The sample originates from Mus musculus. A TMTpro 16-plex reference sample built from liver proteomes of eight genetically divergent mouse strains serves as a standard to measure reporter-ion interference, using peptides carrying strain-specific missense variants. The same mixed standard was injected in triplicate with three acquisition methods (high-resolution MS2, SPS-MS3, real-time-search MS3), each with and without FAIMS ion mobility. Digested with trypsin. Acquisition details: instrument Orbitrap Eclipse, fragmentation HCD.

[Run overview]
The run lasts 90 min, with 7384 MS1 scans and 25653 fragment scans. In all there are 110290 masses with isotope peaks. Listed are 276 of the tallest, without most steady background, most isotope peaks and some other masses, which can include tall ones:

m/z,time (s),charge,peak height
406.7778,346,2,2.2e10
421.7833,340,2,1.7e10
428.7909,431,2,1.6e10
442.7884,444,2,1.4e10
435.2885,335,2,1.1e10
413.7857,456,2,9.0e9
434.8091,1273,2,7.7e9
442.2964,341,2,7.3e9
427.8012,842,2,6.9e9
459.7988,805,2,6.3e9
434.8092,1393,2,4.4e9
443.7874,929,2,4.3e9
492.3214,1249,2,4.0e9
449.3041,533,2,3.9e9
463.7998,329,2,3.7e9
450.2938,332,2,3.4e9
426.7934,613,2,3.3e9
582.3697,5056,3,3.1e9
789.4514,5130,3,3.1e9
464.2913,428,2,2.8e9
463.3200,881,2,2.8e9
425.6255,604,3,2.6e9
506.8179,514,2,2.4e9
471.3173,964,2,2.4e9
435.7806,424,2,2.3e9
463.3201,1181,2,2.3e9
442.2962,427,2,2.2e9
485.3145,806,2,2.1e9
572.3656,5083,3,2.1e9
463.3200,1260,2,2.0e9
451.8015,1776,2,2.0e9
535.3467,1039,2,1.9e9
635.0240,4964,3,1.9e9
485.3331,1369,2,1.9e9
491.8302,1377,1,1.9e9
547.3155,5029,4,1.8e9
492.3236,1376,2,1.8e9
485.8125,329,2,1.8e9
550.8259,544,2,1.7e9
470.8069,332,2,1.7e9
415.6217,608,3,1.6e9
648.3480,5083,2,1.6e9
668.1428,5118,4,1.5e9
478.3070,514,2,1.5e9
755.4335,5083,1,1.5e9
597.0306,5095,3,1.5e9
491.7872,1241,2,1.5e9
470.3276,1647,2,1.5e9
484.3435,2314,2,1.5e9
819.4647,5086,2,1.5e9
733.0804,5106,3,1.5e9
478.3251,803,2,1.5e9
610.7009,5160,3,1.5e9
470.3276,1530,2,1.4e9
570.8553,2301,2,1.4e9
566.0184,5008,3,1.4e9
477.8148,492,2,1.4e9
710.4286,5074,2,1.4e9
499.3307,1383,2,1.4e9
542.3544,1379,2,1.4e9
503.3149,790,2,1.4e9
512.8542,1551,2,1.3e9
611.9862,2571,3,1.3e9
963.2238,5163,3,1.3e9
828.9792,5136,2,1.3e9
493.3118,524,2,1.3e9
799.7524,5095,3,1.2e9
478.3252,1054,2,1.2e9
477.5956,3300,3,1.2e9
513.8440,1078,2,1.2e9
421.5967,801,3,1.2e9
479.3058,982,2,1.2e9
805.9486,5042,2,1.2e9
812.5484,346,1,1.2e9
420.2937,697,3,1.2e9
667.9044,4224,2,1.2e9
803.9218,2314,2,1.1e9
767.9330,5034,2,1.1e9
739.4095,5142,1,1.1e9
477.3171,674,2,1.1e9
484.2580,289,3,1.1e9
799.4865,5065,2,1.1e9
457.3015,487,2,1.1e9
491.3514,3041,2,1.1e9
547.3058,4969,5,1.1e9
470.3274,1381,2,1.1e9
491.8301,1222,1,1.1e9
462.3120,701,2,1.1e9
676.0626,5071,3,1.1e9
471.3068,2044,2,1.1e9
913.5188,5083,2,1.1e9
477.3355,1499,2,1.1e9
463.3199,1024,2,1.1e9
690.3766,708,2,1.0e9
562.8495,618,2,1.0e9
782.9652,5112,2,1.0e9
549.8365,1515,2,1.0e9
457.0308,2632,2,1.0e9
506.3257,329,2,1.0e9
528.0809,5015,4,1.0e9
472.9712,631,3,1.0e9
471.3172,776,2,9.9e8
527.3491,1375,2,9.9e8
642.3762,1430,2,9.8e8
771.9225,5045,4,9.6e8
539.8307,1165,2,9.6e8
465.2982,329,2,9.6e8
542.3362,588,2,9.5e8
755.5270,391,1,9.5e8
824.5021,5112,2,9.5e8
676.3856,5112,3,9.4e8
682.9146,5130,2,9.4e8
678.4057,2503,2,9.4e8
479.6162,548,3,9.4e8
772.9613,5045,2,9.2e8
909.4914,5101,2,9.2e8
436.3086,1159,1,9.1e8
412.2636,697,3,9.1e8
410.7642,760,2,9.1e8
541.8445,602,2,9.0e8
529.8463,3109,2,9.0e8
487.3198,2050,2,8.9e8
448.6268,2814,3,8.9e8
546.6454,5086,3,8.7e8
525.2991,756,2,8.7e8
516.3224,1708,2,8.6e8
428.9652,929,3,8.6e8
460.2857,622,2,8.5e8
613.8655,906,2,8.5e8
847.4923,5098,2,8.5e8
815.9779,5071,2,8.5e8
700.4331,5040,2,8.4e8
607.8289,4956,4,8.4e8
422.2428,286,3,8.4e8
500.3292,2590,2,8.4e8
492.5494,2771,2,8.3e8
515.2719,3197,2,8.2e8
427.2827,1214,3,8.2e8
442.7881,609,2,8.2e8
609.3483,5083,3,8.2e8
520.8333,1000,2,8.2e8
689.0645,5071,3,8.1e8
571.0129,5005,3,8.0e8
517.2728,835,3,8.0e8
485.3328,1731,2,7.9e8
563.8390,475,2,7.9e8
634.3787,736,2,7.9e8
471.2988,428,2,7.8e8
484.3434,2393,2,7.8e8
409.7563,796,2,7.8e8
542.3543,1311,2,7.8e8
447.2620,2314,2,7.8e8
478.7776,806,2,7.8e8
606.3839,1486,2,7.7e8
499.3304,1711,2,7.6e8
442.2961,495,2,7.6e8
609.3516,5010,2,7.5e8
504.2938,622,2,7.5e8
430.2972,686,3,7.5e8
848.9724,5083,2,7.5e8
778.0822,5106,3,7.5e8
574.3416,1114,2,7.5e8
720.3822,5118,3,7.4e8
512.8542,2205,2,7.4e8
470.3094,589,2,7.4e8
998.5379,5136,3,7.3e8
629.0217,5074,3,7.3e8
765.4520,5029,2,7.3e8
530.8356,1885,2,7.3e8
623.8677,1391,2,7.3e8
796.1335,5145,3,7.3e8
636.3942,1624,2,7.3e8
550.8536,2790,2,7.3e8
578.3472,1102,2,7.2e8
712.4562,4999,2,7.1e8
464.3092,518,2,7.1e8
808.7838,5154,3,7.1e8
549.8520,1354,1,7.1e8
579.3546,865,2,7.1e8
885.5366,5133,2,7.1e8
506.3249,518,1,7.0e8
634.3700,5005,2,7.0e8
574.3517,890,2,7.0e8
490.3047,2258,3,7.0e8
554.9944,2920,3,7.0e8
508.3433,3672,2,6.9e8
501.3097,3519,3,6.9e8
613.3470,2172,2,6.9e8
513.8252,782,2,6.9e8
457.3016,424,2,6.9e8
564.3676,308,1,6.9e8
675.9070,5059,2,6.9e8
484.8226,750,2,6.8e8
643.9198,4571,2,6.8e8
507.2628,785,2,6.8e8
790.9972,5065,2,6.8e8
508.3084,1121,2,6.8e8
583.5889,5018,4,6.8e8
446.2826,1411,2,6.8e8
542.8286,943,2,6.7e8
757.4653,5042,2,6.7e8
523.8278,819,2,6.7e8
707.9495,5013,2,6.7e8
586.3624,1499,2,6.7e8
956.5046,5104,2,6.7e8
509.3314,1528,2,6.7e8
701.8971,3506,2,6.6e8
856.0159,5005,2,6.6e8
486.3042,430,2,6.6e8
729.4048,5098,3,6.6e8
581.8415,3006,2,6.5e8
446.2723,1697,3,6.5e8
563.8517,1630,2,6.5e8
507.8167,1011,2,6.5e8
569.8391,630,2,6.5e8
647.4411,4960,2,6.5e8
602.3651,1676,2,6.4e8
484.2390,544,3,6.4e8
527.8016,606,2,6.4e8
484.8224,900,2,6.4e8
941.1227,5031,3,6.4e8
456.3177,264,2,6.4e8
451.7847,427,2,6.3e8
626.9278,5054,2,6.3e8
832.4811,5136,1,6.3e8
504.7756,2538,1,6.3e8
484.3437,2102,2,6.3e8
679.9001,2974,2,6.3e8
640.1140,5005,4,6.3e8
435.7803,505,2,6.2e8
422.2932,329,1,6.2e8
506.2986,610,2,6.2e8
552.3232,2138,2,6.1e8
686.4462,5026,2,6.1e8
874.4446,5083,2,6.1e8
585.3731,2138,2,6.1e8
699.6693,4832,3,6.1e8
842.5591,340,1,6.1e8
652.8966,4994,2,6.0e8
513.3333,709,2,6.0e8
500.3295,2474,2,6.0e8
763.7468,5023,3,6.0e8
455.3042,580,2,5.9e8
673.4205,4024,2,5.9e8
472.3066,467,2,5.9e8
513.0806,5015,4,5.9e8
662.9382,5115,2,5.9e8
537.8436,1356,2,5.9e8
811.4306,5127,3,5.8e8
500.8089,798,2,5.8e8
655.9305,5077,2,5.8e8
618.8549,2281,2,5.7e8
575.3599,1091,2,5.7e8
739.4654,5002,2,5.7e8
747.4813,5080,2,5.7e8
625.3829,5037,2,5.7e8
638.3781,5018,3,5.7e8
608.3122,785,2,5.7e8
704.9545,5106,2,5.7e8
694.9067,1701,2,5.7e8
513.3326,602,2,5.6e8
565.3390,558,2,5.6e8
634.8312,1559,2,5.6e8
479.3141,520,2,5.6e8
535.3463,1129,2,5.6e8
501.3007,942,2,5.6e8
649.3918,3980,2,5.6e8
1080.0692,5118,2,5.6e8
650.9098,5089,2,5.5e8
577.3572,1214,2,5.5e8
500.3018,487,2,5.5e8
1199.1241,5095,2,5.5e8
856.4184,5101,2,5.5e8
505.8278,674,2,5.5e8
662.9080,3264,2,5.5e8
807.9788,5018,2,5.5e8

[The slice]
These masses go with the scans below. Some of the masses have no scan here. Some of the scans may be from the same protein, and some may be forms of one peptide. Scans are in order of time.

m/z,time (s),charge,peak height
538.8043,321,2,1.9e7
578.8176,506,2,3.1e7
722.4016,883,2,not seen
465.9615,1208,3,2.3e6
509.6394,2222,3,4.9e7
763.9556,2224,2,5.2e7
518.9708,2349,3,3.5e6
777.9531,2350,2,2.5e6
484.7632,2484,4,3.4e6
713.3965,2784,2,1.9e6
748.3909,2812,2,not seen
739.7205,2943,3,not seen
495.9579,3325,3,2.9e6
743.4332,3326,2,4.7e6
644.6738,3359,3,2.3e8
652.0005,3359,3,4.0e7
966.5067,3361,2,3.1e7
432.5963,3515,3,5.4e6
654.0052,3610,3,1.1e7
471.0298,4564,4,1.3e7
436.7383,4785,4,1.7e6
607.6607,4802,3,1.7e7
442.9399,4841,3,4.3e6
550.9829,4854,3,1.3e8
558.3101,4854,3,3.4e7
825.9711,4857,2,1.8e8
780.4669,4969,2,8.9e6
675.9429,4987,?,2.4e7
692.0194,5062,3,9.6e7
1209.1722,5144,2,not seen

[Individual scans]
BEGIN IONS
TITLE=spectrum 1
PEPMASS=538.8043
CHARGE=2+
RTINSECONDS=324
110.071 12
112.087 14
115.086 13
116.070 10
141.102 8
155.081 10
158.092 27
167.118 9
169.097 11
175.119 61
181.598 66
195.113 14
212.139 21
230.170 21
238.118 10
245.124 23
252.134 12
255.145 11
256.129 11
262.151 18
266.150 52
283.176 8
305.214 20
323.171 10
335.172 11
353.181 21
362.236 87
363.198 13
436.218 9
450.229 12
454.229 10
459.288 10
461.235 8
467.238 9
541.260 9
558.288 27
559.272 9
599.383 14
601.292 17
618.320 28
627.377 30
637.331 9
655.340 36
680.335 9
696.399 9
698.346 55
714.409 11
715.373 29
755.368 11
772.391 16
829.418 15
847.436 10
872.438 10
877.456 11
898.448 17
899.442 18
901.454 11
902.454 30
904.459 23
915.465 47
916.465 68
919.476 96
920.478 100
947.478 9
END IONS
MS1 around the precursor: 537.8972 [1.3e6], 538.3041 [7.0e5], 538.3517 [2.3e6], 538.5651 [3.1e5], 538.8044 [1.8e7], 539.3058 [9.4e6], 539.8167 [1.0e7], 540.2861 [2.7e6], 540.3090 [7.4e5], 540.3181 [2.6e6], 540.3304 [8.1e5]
Proposed sequence: [+304.2071]-GPPASTSR 99%
From: Membrane progesterone receptor epsilon (Paqr9, Q6TCG2)
Annotated peaks:
b1	362.236
y1	175.119
y7-NH3	698.346
int PPA	266.150
b4	627.377
y7	715.373
y6	618.320
y1-NH3	158.092
y2-NH3	245.124
int PPAS	353.181
intact tag	305.214
y2	262.151
y6-NH3	601.292
a4	599.383
immonium R-NH3	112.087
y3	363.198
y4	450.229
y5-H2O(2+)	252.134
int PAS	256.129
b5	714.409
int PPAST	454.229
int PAS-H2O	238.118
b2	459.288
b5-H2O	696.399
int PPASTS	541.260

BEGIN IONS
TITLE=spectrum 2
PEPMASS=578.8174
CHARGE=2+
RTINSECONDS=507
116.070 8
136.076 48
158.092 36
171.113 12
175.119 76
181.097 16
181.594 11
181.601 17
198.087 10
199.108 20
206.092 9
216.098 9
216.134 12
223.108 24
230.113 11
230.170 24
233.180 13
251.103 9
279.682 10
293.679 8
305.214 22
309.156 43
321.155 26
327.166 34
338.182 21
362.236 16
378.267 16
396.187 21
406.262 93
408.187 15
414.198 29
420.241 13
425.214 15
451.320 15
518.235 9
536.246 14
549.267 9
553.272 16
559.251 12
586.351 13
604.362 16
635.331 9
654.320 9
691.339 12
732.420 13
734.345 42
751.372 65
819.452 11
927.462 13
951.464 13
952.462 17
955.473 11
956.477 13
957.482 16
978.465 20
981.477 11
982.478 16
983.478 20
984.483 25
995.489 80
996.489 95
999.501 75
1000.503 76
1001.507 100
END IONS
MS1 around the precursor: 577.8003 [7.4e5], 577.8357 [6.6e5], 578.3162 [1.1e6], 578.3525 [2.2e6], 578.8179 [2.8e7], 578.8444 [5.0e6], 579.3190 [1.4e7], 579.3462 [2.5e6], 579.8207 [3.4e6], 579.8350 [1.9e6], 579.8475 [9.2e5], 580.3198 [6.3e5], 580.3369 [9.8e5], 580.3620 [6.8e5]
Proposed sequence: [+304.2071]-TPTQSYR 99%
From: Protein FAM162A (Fam162a, Q9D6U8)
Annotated peaks:
b1	406.262
y1	175.119
y6	751.372
immonium Y	136.076
int PTQ-H2O	309.156
y6-NH3	734.345
y1-NH3	158.092
int PTQ	327.166
int PTQS	414.198
y2-NH3	321.155
intact tag	305.214
y2	338.182
a1	378.267
b3	604.362
y4	553.272
y3-NH3	408.187
y3	425.214
y4-NH3	536.246
b4	732.420
b3-H2O	586.351
b5	819.452
y5	654.320

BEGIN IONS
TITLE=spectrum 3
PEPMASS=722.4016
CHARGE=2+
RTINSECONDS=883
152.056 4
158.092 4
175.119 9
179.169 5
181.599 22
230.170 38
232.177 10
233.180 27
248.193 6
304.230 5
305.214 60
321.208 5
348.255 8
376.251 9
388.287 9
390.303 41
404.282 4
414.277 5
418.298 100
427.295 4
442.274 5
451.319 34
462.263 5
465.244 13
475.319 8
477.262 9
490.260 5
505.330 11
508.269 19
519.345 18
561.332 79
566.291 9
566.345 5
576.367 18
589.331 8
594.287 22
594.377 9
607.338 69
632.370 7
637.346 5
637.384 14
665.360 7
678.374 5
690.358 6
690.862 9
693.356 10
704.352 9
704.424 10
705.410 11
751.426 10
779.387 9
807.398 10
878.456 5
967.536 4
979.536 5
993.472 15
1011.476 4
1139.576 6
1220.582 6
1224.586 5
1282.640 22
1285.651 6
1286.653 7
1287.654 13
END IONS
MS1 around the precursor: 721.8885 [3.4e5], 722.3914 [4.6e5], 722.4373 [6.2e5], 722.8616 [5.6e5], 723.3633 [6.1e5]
Proposed sequence: [+304.2071]-GDSTNVDK[+304.2071] 90%
From: Pantothenate kinase 1 (Pank1, Q8K4K6)
Annotated peaks:
intact tag	305.214
y1	451.319
b7	993.472
b5	779.387
b2	477.262
y2	566.345
b6	878.456
y6	967.536
Probable second peptide in the scan: [+304.2071]-C[+57.0215]EVNGEK[+304.2071], charge 2, m/z 722.39; its peaks: b2 594.287, y3 637.384, b3 693.356, y4 751.426, b4 807.398, y6 979.536

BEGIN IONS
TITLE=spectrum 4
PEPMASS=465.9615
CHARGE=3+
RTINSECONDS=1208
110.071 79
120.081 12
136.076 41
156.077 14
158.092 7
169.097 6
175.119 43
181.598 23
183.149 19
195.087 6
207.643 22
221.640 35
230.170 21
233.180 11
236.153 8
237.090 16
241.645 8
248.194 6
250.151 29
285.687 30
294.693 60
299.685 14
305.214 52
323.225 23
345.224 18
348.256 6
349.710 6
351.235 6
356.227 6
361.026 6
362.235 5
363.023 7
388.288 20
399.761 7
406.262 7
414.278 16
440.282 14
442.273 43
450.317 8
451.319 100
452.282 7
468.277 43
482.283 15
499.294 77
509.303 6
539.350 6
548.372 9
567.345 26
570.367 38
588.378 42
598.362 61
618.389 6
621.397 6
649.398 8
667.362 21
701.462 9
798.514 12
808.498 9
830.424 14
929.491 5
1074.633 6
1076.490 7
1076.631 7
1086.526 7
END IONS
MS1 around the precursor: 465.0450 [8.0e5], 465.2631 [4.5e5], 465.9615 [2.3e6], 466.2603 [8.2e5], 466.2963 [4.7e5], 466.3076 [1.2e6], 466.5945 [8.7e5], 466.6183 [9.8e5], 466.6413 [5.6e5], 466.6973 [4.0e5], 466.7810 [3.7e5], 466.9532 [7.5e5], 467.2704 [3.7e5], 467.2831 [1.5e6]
Proposed sequence: [+304.2071]-HGVPLHK[+304.2071] 98%
From: Protein FAM162A (Fam162a, Q9D6U8)
Annotated peaks:
y1	451.319
immonium H	110.071
b2	499.294
b3	598.362
y2(2+)	294.693
intact tag	305.214
b1	442.273
y2	588.378
a3	570.367
b1(2+)	221.640
b2(2+)	250.151
a1	414.278
b3(2+)	299.685
y4	798.514
y3	701.462
b5	808.498
y4(2+)	399.761
y3(2+)	351.235

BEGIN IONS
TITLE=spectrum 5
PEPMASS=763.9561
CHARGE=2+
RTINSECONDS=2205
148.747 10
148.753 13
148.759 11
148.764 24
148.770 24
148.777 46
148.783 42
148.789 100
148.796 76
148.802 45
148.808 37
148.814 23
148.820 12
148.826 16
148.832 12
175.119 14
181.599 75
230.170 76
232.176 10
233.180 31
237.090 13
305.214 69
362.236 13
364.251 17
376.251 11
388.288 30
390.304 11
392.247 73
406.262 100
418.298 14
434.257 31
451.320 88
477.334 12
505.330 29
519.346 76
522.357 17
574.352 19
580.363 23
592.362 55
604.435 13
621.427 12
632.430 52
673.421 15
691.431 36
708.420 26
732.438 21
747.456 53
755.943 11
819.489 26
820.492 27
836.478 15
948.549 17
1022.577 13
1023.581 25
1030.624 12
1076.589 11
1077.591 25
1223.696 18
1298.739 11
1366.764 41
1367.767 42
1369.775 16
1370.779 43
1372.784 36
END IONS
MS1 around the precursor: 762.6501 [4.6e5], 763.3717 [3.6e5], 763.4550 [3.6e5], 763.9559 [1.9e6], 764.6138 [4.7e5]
Proposed sequence: [+304.2071]-SISVQQEK[+304.2071] 99%
From: ATP synthase peripheral stalk subunit b, mitochondrial (Atp5pb, Q9CQQ7)
Annotated peaks:
y1	451.320
b1	392.247
intact tag	305.214
b3	592.362
b4	691.431
b2	505.330
b5+i	820.492
b5	819.489
y3	708.420
y2	580.363
b3-H2O	574.352
a1	364.251
b4-H2O	673.421
y4	836.478
y6	1022.577
a2	477.334
b7	1076.589

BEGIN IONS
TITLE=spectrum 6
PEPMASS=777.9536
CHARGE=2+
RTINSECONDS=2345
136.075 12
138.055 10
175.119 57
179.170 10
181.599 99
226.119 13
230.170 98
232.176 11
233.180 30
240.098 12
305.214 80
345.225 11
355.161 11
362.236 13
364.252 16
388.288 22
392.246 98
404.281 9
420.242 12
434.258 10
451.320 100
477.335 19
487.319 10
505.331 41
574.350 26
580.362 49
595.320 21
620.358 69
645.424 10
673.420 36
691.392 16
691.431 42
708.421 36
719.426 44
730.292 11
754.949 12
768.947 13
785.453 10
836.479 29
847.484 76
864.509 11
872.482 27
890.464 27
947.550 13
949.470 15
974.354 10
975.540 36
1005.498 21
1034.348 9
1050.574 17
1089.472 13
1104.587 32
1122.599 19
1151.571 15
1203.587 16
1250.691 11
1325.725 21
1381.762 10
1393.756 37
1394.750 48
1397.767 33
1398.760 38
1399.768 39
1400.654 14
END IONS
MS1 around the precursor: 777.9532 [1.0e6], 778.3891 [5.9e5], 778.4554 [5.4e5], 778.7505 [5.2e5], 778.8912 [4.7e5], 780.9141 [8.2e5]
Relative to scan 5, the neutral mass is about 28.00 Da heavier. Shared peaks include that scan's b1, b2, y1, y2, y3 and y4. Moved by the same mass: scan 5's b3 to 620.358, b4 to 719.426, b5 to 847.484, b7 to 1104.587, y6 to 1050.574.
Proposed sequence: [+304.2071]-SIS[+27.9949]VQQEK[+304.2071] 90%
From: ATP synthase peripheral stalk subunit b, mitochondrial (Atp5pb, Q9CQQ7)
Annotated peaks:
y1	451.320
b1	392.246
intact tag	305.214
b5	847.484
b3	620.358
y2	580.362
b4	719.426
a4	691.431
b2	505.331
y3	708.421
b6	975.540
b7	1104.587
y4	836.479
a2	477.335
y6	1050.574
a1	364.252
y3-NH3	691.392
precursor-H2O(2+)	768.947
a6	947.550
b2-H2O	487.319

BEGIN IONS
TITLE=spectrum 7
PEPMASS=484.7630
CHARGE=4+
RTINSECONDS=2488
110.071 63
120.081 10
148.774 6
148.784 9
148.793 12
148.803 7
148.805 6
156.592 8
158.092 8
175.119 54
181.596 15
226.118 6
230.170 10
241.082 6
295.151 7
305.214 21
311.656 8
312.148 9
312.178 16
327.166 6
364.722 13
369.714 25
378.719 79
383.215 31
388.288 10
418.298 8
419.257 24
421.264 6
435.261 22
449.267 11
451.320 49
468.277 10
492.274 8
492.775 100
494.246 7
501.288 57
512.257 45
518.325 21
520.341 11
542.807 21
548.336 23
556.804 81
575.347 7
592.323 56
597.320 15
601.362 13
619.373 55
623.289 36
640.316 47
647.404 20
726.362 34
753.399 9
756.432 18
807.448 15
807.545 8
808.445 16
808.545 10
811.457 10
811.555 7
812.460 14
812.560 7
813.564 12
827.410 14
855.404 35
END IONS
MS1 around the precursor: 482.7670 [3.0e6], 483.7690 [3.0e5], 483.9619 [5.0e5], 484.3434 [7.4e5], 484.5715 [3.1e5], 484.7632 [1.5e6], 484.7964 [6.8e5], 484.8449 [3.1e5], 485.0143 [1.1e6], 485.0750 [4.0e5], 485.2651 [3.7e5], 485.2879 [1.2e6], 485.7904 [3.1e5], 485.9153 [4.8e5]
Proposed sequence: [+304.2071]-NVTHIDQALQEAHR 99%
From: 2-methoxy-6-polyprenyl-1,4-benzoquinol methylase, mitochondrial (Coq5, Q9CXI0)
Annotated peaks:
b6(2+)	492.775
b7(2+)	556.804
b4(2+)	378.719
immonium H	110.071
b8(2+)	592.323
b3	619.373
y1	175.119
y5	640.316
y4	512.257
y5-NH3	623.289
y3	383.215
b4-H2O(2+)	369.714
b1	419.257
b5(2+)	435.261
intact tag	305.214
b2	518.325
b4	756.432
y2	312.178
b3-H2O	601.362
y5-NH3(2+)	312.148
y6	753.399
y1-NH3	158.092
y2(2+)	156.592
y5-H2O(2+)	311.656
y4-H2O	494.246
y2-NH3	295.151

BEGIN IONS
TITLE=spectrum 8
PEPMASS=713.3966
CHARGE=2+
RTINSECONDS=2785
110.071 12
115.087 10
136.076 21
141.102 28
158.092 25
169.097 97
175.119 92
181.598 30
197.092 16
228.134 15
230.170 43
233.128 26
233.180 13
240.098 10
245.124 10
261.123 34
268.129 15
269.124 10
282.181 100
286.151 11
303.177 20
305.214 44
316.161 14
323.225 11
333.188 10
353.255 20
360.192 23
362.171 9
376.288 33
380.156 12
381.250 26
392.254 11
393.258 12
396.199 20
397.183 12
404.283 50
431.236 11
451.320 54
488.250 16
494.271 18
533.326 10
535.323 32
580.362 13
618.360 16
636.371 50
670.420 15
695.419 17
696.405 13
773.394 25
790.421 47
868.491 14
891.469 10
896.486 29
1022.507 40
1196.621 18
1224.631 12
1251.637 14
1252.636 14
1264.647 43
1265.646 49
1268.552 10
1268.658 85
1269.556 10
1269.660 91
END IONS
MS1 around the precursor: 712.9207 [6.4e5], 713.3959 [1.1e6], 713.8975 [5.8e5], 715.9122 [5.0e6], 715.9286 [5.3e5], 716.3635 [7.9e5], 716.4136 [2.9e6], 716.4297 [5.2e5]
Proposed sequence: [+304.2071]-VMTPYVQQR 99%
From: Membrane progesterone receptor epsilon (Paqr9, Q6TCG2)
Annotated peaks:
y1	175.119
b3	636.371
b1	404.283
y6	790.421
intact tag	305.214
y8	1022.507
a1	376.288
b2	535.323
b5	896.486
y1-NH3	158.092
y6-NH3	773.394
int PYV	360.192
immonium Y	136.076
y2	303.177
int PYVQ	488.250
b3-H2O	618.360
a5	868.491
y2-NH3	286.151
y3	431.236
y7	891.469
int TPY	362.171

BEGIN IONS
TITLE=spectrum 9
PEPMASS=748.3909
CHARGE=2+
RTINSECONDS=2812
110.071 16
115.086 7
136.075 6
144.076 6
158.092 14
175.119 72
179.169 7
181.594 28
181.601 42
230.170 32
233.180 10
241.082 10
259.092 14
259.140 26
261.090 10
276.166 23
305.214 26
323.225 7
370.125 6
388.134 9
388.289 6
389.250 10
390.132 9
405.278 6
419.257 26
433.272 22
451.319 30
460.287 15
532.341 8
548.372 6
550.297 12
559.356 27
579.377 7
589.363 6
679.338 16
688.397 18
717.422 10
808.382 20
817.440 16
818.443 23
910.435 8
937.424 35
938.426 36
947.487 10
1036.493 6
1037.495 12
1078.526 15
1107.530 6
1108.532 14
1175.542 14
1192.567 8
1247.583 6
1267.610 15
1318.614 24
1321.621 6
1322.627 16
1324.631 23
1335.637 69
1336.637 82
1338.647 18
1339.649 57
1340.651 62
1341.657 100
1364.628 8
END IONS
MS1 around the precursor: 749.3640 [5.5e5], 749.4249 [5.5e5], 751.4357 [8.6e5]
Proposed sequence: [+304.2071]-NMEEEVAITR 99%
From: 2-oxoglutarate dehydrogenase complex component E1 (Ogdh, Q60597)
Annotated peaks:
y1	175.119
b5+i	938.426
b5	937.424
y5	559.356
y2-NH3	259.140
b1	419.257
intact tag	305.214
y2	276.166
b4	808.382
y6	688.397
y7	817.440
b3	679.338
y4	460.287
y1-NH3	158.092
b2	550.297
y3	389.250
int MEE	390.132
int EEE	388.134
b6	1036.493
b7	1107.530
int EEE-H2O	370.125

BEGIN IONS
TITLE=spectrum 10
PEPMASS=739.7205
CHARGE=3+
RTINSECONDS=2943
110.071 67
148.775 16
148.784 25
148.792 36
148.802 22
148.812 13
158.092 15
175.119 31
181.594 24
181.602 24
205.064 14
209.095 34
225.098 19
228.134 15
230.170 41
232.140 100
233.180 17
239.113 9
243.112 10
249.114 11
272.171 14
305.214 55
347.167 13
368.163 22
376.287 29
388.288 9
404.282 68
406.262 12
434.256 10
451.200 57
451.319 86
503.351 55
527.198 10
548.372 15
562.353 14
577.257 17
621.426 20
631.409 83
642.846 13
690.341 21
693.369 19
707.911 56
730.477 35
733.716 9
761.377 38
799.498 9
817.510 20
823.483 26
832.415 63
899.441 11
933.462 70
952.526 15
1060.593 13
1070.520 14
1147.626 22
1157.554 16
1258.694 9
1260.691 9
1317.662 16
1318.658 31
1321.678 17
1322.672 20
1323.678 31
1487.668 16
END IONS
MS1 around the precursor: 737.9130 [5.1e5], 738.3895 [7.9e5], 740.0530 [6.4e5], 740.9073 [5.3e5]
Proposed sequence: [+304.2071]-VVQVSAGDSHTAALTEDGR 99%
From: Regulator of chromosome condensation (Rcc1, Q8VE37)
Annotated peaks:
y2	232.140
b3	631.409
y9	933.462
b1	404.282
immonium H	110.071
y8	832.415
intact tag	305.214
b2	503.351
y7	761.377
b4	730.477
y1	175.119
a1	376.287
b9	1147.626
y6	690.341
b5	817.510
b11(2+)	693.369
int SH	225.098
y5	577.257
y11	1157.554
y15	1487.668
y1-NH3	158.092
int VQ	228.134
y10	1070.520
b10(2+)	642.846
b8	1060.593
y3	347.167
int HT	239.113
precursor-H2O(3+)	733.716
b5-H2O	799.498

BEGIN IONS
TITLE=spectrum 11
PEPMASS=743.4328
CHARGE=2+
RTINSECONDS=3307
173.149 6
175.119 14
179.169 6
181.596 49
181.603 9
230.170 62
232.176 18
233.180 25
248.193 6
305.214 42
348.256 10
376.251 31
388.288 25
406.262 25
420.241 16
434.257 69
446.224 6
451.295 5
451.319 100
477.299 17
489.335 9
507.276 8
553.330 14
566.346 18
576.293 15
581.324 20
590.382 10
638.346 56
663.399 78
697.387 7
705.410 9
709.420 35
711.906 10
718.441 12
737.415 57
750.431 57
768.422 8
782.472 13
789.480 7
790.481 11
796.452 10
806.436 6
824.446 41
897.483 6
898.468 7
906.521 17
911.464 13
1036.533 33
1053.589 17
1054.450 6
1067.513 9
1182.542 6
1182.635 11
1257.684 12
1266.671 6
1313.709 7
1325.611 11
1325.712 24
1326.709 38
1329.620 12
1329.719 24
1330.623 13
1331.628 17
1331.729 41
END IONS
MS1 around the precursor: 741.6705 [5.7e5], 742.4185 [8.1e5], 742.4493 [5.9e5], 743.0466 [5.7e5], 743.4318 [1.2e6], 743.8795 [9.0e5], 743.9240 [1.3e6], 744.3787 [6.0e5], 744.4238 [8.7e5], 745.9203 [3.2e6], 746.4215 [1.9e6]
Proposed sequence: [+304.2071]-ATLQAMDK[+304.2071] 99%
From: Kynurenine--oxoglutarate transaminase 1 (Kyat1, Q8BTY1)
Annotated peaks:
y1	451.319
intact tag	305.214
b1	376.251
y2	566.346
b2	477.299
b4	718.441
a1	348.256
b3	590.382
y4	768.422
y3	697.387
b5	789.480

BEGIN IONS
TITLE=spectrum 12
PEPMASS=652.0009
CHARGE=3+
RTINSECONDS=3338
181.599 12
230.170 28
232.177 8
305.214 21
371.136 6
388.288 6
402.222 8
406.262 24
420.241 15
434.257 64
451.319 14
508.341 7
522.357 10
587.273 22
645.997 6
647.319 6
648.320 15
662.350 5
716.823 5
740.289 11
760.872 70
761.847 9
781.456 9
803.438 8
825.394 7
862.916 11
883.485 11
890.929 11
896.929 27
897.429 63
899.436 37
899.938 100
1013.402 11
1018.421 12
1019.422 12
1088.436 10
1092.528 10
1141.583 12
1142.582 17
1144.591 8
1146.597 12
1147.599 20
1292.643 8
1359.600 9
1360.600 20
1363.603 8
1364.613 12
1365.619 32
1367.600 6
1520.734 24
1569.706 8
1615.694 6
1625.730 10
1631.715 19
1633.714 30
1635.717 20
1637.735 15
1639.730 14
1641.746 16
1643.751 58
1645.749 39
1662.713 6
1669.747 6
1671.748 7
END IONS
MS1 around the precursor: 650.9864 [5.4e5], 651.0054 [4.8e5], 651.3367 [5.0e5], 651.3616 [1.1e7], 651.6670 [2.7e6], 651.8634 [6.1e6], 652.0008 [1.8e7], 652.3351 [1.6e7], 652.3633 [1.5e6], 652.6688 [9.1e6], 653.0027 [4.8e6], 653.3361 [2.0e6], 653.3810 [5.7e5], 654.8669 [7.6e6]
Proposed sequence: [+304.2071]-EPMTVSSDQMAK[+304.2071] and a sodium ion in place of a proton (+21.982 Da), position not fixed by the fragments 90%
From: Carbonic anhydrase 3 (Ca3, P16015)
Annotated peaks:
y11(2+)	760.872
b1	434.257
a1	406.262
y11	1520.734
intact tag	305.214
y1	451.319
y7	1092.528
y2	522.357
y4	781.456
y9	1292.643
precursor-H2O(3+)	645.997
b3	662.350

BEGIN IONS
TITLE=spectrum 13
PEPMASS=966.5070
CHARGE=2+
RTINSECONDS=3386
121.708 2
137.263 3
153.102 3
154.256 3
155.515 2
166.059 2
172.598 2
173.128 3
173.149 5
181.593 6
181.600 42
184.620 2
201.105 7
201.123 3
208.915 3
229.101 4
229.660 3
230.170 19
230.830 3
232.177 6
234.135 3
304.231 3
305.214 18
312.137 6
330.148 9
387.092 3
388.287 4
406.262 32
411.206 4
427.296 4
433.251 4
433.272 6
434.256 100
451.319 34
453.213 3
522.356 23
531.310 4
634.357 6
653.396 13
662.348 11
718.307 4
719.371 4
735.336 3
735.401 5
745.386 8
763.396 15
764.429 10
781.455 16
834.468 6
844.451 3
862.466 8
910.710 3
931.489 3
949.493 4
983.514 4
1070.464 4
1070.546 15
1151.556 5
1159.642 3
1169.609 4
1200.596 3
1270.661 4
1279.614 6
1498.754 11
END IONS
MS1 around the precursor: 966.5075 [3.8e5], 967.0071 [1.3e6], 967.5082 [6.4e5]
Compared with scan 12, the neutral mass is about 21.98 Da lighter. The peaks in common include scan 12's b1, b3, y1, y2 and y4. Moved by the same mass: scan 12's y7 to 1070.546, y9 to 1270.661, y11 to 1498.754.
Proposed sequence: [+304.2071]-EPMTVSSDQMAK[+304.2071] 99%
From: Carbonic anhydrase 3 (Ca3, P16015)
Annotated peaks:
b1	434.256
y1	451.319
a1	406.262
y2	522.356
intact tag	305.214
y4	781.455
b4	763.396
y7	1070.546
y3	653.396
y11	1498.754
b3	662.348
y4-NH3	764.429
int PMT	330.148
b4-H2O	745.386
b5	862.466
int PM-CO	201.105
a3	634.357
b9	1279.614
a5	834.468
int PMT-H2O	312.137
a4	735.401
b8	1151.556
y6	983.514
b2	531.310
int PM	229.101
y9	1270.661
b6	949.493
y8	1169.609
b6-H2O	931.489
b5-H2O	844.451
int TV	201.123
int TV-CO	173.128

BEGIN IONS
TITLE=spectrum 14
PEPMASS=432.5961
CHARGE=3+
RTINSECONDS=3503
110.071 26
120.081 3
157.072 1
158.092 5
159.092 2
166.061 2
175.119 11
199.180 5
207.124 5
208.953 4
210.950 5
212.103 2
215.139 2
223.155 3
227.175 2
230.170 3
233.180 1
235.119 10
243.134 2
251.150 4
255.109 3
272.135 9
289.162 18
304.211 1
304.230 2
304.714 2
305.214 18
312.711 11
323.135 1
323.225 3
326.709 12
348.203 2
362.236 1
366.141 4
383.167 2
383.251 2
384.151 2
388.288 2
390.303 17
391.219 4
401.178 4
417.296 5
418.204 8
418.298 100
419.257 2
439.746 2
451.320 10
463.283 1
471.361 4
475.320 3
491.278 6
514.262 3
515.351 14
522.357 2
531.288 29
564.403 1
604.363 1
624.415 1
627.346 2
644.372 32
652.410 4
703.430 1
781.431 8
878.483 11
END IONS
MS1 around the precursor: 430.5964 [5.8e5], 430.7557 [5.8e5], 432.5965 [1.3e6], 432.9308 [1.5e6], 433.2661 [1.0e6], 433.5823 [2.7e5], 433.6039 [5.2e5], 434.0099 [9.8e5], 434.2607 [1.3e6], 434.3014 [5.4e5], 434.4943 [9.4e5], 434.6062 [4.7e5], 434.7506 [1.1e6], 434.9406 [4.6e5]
Proposed sequence: [+304.2071]-LPHLIENR 99%
From: Indoleamine 2,3-dioxygenase 2 (Ido2, Q8R0V5)
Annotated peaks:
b1	418.298
y5	644.372
y4	531.288
immonium H	110.071
y2	289.162
intact tag	305.214
a1	390.303
b2	515.351
b3(2+)	326.709
y7	878.483
y1	175.119
int PH	235.119
y2-NH3	272.135
y6	781.431
y3	418.204
y1-NH3	158.092
int PH-CO	207.124
int LI-CO	199.180
b3	652.410
y6(2+)	391.219
int HL	251.150
y3-NH3	401.178
int HL-CO	223.155
y4-NH3	514.262
y5-NH3	627.346
int LI	227.175
int PHL	348.203
int IE	243.134
b4(2+)	383.251
y7(2+)	439.746
int IE-CO	215.139
a3	624.415

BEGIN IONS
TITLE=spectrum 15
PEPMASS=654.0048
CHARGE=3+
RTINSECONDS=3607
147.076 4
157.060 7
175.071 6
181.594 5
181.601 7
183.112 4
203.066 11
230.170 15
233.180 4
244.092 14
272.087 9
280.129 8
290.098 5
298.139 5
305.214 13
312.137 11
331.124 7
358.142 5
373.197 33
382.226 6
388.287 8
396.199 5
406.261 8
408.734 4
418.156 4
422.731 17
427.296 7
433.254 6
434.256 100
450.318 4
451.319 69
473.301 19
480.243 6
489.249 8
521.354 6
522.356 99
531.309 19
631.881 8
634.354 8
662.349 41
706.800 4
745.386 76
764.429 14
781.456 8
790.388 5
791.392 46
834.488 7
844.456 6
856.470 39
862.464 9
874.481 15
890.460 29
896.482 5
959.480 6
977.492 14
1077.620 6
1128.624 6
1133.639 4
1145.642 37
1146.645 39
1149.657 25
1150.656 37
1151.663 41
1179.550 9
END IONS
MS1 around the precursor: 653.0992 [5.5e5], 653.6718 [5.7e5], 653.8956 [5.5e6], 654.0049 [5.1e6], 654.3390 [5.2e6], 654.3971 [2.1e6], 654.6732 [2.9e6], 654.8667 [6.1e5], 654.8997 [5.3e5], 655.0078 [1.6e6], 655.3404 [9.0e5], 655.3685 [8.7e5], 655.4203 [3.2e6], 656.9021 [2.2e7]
Against scan 13, the neutral mass is about 27.99 Da heavier. The peaks in common include that scan's b1, b2, b3, y1, y2 and y4. Shifted by that mass: scan 13's b4 to 791.392, b5 to 890.460, b6 to 977.492, b8 to 1179.550.
Proposed sequence: [+304.2071]-EPMT[+27.9949]VSSDQMAK[+304.2071] 65%; else [+304.2071]-EPMTVS[+27.9949]SDQMAK[+304.2071] 25%
The fragments leave the site open.
From: Carbonic anhydrase 3 (Ca3, P16015)
Annotated peaks (best match):
b1	434.256
y2	522.356
y1	451.319
b4	791.392
b3	662.349
b5	890.460
b2	531.309
b6	977.492
y4-NH3	764.429
int DQ	244.092
intact tag	305.214
int SD	203.066
a5	862.464
b8	1179.550
int SSD-H2O	272.087
a3	634.354
y4	781.456
a1	406.261
int SS-H2O	157.060
int SDQ	331.124
int SS	175.071
b6-H2O	959.480
int SSD	290.098
int PMT[+27.9949]	358.142
y5	896.482
int SS-CO	147.076
int SSDQ	418.156

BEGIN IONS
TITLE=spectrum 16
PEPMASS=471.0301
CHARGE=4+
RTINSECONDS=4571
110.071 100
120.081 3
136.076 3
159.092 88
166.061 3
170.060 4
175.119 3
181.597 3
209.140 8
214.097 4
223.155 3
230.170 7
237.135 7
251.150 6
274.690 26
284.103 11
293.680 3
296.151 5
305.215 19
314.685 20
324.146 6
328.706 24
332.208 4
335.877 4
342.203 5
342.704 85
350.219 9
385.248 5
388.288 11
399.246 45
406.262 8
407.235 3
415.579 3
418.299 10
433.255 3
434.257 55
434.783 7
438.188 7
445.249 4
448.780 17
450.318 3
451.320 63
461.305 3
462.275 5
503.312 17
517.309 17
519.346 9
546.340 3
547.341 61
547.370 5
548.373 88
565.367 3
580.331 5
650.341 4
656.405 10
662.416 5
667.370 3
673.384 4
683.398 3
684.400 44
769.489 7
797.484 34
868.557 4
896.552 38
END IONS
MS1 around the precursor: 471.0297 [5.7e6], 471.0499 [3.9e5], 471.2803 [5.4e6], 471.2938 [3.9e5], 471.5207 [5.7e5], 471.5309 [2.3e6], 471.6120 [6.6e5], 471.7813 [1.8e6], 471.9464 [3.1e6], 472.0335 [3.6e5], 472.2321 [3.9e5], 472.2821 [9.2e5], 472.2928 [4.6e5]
Proposed sequence: [+304.2071]-ELHLVHWNPK[+304.2071] 99%
From: Carbonic anhydrase 3 (Ca3, P16015)
Annotated peaks:
immonium H	110.071
immonium W	159.092
y2	548.373
b3(2+)	342.704
y1	451.320
b2	547.341
b1	434.257
b4(2+)	399.246
b3	684.400
b5	896.552
b4	797.484
y2(2+)	274.690
intact tag	305.215
b6(2+)	517.309
b5(2+)	448.780
a3	656.405
int HLV	350.219
a2	519.346
a1	406.262
int VH-CO	209.140
int VH	237.135
a4	769.489
int HWN	438.188
int LH	251.150
int HW	324.146
y3	662.416
int HW-CO	296.151
a5	868.557
b8(3+)	445.249
b7(3+)	407.235
int LH-CO	223.155
b8(2+)	667.370

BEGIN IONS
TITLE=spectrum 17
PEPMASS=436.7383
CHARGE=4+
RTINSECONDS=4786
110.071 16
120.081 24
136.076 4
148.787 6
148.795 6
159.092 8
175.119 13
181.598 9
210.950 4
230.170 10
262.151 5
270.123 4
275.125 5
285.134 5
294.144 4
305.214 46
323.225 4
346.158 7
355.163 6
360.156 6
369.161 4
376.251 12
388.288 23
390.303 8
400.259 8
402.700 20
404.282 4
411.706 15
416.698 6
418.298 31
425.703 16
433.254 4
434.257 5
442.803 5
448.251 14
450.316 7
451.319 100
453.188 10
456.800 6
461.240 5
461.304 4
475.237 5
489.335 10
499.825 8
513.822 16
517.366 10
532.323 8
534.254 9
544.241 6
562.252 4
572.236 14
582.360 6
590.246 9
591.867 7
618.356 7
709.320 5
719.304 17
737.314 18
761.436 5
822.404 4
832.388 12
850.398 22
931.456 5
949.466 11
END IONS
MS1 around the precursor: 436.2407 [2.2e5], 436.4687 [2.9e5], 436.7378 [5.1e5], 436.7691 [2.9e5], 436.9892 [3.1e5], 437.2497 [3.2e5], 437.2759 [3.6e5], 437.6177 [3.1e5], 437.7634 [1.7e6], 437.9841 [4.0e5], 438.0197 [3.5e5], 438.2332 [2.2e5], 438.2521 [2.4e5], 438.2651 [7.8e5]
Proposed sequence: EWHHFLVVNMK[+304.2071] 99%
From: Phosphatidylethanolamine-binding protein 1 (Pebp1, P70296) (or a close relative)
Annotated peaks:
y1	451.319
intact tag	305.214
immonium F	120.081
b6	850.398
b5	737.314
b5-H2O	719.304
immonium H	110.071
b6(2+)	425.703
b4-H2O	572.236
b6-H2O	832.388
b7	949.466
b3	453.188
b4	590.246
immonium W	159.092
b6-H2O(2+)	416.698
b5-H2O(2+)	360.156
y2	582.360
int HH	275.125
b7(2+)	475.237
b7-H2O	931.456
int HF	285.134
a5	709.320
b5(2+)	369.161
a6	822.404
a4	562.252

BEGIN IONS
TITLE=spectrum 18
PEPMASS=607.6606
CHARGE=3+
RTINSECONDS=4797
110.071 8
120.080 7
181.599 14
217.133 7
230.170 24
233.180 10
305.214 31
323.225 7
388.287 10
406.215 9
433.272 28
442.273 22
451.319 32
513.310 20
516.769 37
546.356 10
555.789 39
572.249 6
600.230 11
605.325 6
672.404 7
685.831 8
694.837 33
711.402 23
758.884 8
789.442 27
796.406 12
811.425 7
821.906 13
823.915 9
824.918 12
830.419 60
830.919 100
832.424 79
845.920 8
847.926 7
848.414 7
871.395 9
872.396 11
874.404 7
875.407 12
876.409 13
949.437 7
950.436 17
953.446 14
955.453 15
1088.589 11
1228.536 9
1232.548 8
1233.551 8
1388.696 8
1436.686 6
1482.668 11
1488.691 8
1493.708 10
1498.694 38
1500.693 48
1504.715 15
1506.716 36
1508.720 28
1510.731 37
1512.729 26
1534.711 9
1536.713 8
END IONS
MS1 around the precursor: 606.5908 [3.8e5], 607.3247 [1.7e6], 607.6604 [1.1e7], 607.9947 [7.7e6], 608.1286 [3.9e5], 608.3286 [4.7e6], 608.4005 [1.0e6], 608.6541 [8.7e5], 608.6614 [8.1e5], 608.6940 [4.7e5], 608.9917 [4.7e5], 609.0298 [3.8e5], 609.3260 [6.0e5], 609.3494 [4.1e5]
Proposed sequence: [+304.2071]-QIQDAIDMEK[+304.2071], carrying a sodium ion in place of a proton (+21.982 Da) at an undetermined site 40%
From: ATP synthase peripheral stalk subunit b, mitochondrial (Atp5pb, Q9CQQ7), if the peptide is right
Annotated peaks:
y6(2+)	516.769
y1	451.319
intact tag	305.214
b1	433.272
b4	789.442
y3	711.402
b2	546.356
y9	1388.696
y4	848.414

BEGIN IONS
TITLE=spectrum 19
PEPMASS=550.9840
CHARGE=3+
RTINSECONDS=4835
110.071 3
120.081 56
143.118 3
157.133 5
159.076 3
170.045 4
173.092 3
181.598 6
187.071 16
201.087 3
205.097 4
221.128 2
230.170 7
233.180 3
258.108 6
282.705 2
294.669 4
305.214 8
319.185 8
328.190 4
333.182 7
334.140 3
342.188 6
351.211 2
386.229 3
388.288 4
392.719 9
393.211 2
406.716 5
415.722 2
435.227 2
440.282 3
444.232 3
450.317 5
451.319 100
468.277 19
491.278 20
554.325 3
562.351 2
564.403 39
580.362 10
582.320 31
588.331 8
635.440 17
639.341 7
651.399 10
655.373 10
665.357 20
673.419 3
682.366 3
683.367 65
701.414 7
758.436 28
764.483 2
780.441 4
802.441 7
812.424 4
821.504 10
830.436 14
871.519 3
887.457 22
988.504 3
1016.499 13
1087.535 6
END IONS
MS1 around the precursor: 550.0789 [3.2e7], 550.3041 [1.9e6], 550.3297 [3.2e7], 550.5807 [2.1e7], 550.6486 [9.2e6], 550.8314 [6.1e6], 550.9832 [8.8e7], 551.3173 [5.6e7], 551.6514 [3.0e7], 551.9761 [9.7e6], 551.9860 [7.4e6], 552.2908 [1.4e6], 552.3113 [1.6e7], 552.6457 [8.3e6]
Proposed sequence: [+304.2071]-YNTFGEALK[+304.2071] 99%
From: Carbonic anhydrase 3 (Ca3, P16015)
Annotated peaks:
y1	451.319
b3	683.367
immonium F	120.081
y2	564.403
b2	582.320
b5	887.457
b3-H2O	665.357
b1	468.277
y3	635.440
int GE	187.071
b4	830.436
b6	1016.499
a3	655.373
y5	821.504
intact tag	305.214
a4	802.441
int GEA	258.108
b7	1087.535
int FG	205.097
b4-H2O	812.424
a1	440.282
int FGE	334.140
int GE-CO	159.076
int EA	201.087
a2	554.325
int EA-CO	173.092
a6	988.504
y2(2+)	282.705
y4	764.483

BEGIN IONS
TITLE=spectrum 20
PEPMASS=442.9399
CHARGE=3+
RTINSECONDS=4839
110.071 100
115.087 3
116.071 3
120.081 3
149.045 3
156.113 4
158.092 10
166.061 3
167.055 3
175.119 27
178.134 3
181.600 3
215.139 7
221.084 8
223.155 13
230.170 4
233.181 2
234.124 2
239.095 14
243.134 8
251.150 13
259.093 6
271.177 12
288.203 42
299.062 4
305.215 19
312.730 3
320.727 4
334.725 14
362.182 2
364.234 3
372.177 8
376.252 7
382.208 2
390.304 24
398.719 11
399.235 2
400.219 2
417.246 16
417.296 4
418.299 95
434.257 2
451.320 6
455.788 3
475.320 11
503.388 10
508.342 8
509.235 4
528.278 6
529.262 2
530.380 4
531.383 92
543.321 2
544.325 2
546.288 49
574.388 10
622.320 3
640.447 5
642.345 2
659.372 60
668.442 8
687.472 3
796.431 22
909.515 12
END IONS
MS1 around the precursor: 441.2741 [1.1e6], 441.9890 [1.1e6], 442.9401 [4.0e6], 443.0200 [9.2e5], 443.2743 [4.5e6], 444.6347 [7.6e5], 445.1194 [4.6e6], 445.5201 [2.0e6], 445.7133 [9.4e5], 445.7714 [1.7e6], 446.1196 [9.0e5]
Proposed sequence: [+304.2071]-LLHIEELR 99%
From: RNA transcription, translation and transport factor protein (RTRAF, Q9CQE8)
Annotated peaks:
immonium H	110.071
b1	418.299
b2	531.383
y5	659.372
y4	546.288
y2	288.203
y1	175.119
a1	390.304
y6	796.431
intact tag	305.215
y3	417.246
b3(2+)	334.725
int LH-CO	223.155
int LH	251.150
y7	909.515
y2-NH3	271.177
y6(2+)	398.719
y1-NH3	158.092
a2	503.388
b3	668.442
int IE	243.134
int IEE	372.177
int IE-CO	215.139
y4-H2O	528.278
int EE	259.093
a3	640.447
int HIEE	509.235
b5(2+)	455.788
int LHI	364.234
y4-NH3	529.262
y3-H2O	399.235
y3-NH3	400.219
y5-NH3	642.345

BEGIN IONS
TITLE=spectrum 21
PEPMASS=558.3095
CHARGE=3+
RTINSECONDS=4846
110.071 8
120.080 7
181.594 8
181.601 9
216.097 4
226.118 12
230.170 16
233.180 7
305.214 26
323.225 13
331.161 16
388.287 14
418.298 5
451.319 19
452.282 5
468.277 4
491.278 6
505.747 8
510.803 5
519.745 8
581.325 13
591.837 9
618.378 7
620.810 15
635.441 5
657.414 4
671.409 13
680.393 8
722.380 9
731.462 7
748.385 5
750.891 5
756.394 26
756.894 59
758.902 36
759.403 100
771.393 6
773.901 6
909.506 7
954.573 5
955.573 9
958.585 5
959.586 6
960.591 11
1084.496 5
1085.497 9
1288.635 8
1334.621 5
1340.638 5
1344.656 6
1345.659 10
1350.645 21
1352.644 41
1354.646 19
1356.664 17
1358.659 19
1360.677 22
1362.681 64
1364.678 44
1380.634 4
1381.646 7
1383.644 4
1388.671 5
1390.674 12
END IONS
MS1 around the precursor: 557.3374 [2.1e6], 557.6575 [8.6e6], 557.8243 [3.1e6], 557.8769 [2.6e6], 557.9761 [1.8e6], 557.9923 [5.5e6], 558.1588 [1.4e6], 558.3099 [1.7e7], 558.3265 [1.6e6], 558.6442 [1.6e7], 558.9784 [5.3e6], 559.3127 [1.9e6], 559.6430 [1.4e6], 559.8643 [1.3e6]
Proposed sequence: unknown

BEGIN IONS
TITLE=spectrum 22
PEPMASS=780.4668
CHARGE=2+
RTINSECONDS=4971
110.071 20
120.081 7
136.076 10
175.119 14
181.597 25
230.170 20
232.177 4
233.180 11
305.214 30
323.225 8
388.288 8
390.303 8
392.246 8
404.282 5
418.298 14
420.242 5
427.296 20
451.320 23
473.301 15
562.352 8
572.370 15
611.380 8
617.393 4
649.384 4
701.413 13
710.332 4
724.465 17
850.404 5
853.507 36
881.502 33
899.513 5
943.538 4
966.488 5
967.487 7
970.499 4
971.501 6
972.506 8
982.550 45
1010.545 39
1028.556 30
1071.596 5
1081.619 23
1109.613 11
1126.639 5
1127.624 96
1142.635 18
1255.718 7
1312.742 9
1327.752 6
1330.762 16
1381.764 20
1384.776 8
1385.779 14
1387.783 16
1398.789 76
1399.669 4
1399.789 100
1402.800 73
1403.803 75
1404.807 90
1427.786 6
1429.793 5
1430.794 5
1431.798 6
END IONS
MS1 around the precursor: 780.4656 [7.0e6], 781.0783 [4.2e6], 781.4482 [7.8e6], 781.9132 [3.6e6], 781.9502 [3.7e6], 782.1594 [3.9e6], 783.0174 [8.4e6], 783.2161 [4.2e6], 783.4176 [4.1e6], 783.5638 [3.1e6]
Proposed sequence: [+304.2071]-IAQLEEVK[+304.2071] and a sodium ion in place of a proton (+21.982 Da), position not fixed by the fragments 40%
From: ATP synthase peripheral stalk subunit b, mitochondrial (Atp5pb, Q9CQQ7), if the peptide is right
Annotated peaks:
a6	982.550
b6	1010.545
a5	853.507
b5	881.502
intact tag	305.214
a7	1081.619
y1	451.320
y7	1142.635
b1	418.298
b7	1109.613
a1	390.303
y6	1071.596
b3	617.393
y5	943.538

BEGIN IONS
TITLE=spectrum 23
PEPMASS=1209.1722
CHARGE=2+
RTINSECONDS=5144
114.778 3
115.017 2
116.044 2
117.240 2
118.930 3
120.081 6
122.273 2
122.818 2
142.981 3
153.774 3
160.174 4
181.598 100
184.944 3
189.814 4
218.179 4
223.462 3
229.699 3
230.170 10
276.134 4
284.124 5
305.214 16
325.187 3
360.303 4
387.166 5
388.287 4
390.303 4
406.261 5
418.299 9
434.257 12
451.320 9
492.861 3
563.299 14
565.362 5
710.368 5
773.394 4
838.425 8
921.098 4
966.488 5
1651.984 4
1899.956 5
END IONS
Proposed sequence: [+304.2071]-EEFQQFAGLLQAGIEK[+304.2071] via the M+1 peak 85%
From: Quinone oxidoreductase (Cryz, P47199)
Annotated peaks:
intact tag	305.214
b2	563.299
b1	434.257
y1	451.320
b4	838.425
immonium F	120.081
b3	710.368
a1	406.261
b5	966.488
int FAG	276.134

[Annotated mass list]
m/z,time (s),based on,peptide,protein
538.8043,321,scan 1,[+304.2071]-GPPASTSR,Paqr9
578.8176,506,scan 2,[+304.2071]-TPTQSYR,Fam162a
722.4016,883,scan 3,[+304.2071]-GDSTNVDK[+304.2071],Pank1
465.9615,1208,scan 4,[+304.2071]-HGVPLHK[+304.2071],Fam162a
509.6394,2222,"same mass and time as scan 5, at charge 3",[+304.2071]-SISVQQEK[+304.2071],Atp5pb
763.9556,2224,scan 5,[+304.2071]-SISVQQEK[+304.2071],Atp5pb
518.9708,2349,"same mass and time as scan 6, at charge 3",[+304.2071]-SIS[+27.9949]VQQEK[+304.2071],Atp5pb
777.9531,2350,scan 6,[+304.2071]-SIS[+27.9949]VQQEK[+304.2071],Atp5pb
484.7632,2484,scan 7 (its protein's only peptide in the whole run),[+304.2071]-NVTHIDQALQEAHR,Coq5 (rests on one peptide)
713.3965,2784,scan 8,[+304.2071]-VMTPYVQQR,Paqr9
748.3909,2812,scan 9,[+304.2071]-NMEEEVAITR,Ogdh
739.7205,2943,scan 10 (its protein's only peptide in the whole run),[+304.2071]-VVQVSAGDSHTAALTEDGR,Rcc1 (rests on one peptide)
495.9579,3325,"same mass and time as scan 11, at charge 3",[+304.2071]-ATLQAMDK[+304.2071],Kyat1
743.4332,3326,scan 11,[+304.2071]-ATLQAMDK[+304.2071],Kyat1
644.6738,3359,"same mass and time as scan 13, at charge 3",[+304.2071]-EPMTVSSDQMAK[+304.2071],Ca3
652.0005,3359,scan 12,[+304.2071]-EPMTVSSDQMAK[+304.2071] with a sodium ion in place of a proton (+21.982 Da) (unlocalised),Ca3
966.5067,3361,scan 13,[+304.2071]-EPMTVSSDQMAK[+304.2071],Ca3
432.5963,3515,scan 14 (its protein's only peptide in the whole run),[+304.2071]-LPHLIENR,Ido2 (rests on one peptide)
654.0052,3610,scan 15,[+304.2071]-EPMT[+27.9949]VSSDQMAK[+304.2071] (site uncertain),Ca3
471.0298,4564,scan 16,[+304.2071]-ELHLVHWNPK[+304.2071],Ca3
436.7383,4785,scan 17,EWHHFLVVNMK[+304.2071],Pebp1 (or a close relative)
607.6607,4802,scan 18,[+304.2071]-QIQDAIDMEK[+304.2071] with a sodium ion in place of a proton (+21.982 Da); the site is not settled (only a guess),"Atp5pb, if the peptide is right"
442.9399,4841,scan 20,[+304.2071]-LLHIEELR,RTRAF
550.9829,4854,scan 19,[+304.2071]-YNTFGEALK[+304.2071],Ca3
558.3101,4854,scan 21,unlabelled,-
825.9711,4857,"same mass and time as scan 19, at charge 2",[+304.2071]-YNTFGEALK[+304.2071],Ca3
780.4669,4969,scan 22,"[+304.2071]-IAQLEEVK[+304.2071], carrying a sodium ion in place of a proton (+21.982 Da) at an undetermined site (only a guess)","Atp5pb, if the peptide is right"
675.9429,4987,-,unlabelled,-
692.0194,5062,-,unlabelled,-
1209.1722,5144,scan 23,[+304.2071]-EEFQQFAGLLQAGIEK[+304.2071] via the M+1 peak,Cryz

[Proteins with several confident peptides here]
- Scans 1 and 8: 2 peptides of Membrane progesterone receptor epsilon (Paqr9, Q6TCG2). These scans cover residues 14-21 and 185-193 of its 375 residues.
- Scans 2 and 4: 2 peptides of Protein FAM162A (Fam162a, Q9D6U8). These scans cover residues 50-63 of its 155 residues.
- Scans 12, 13, 15, 16 and 19: 3 peptides of Carbonic anhydrase 3 (Ca3, P16015). These scans cover residues 117-135 and 213-224 of its 260 residues.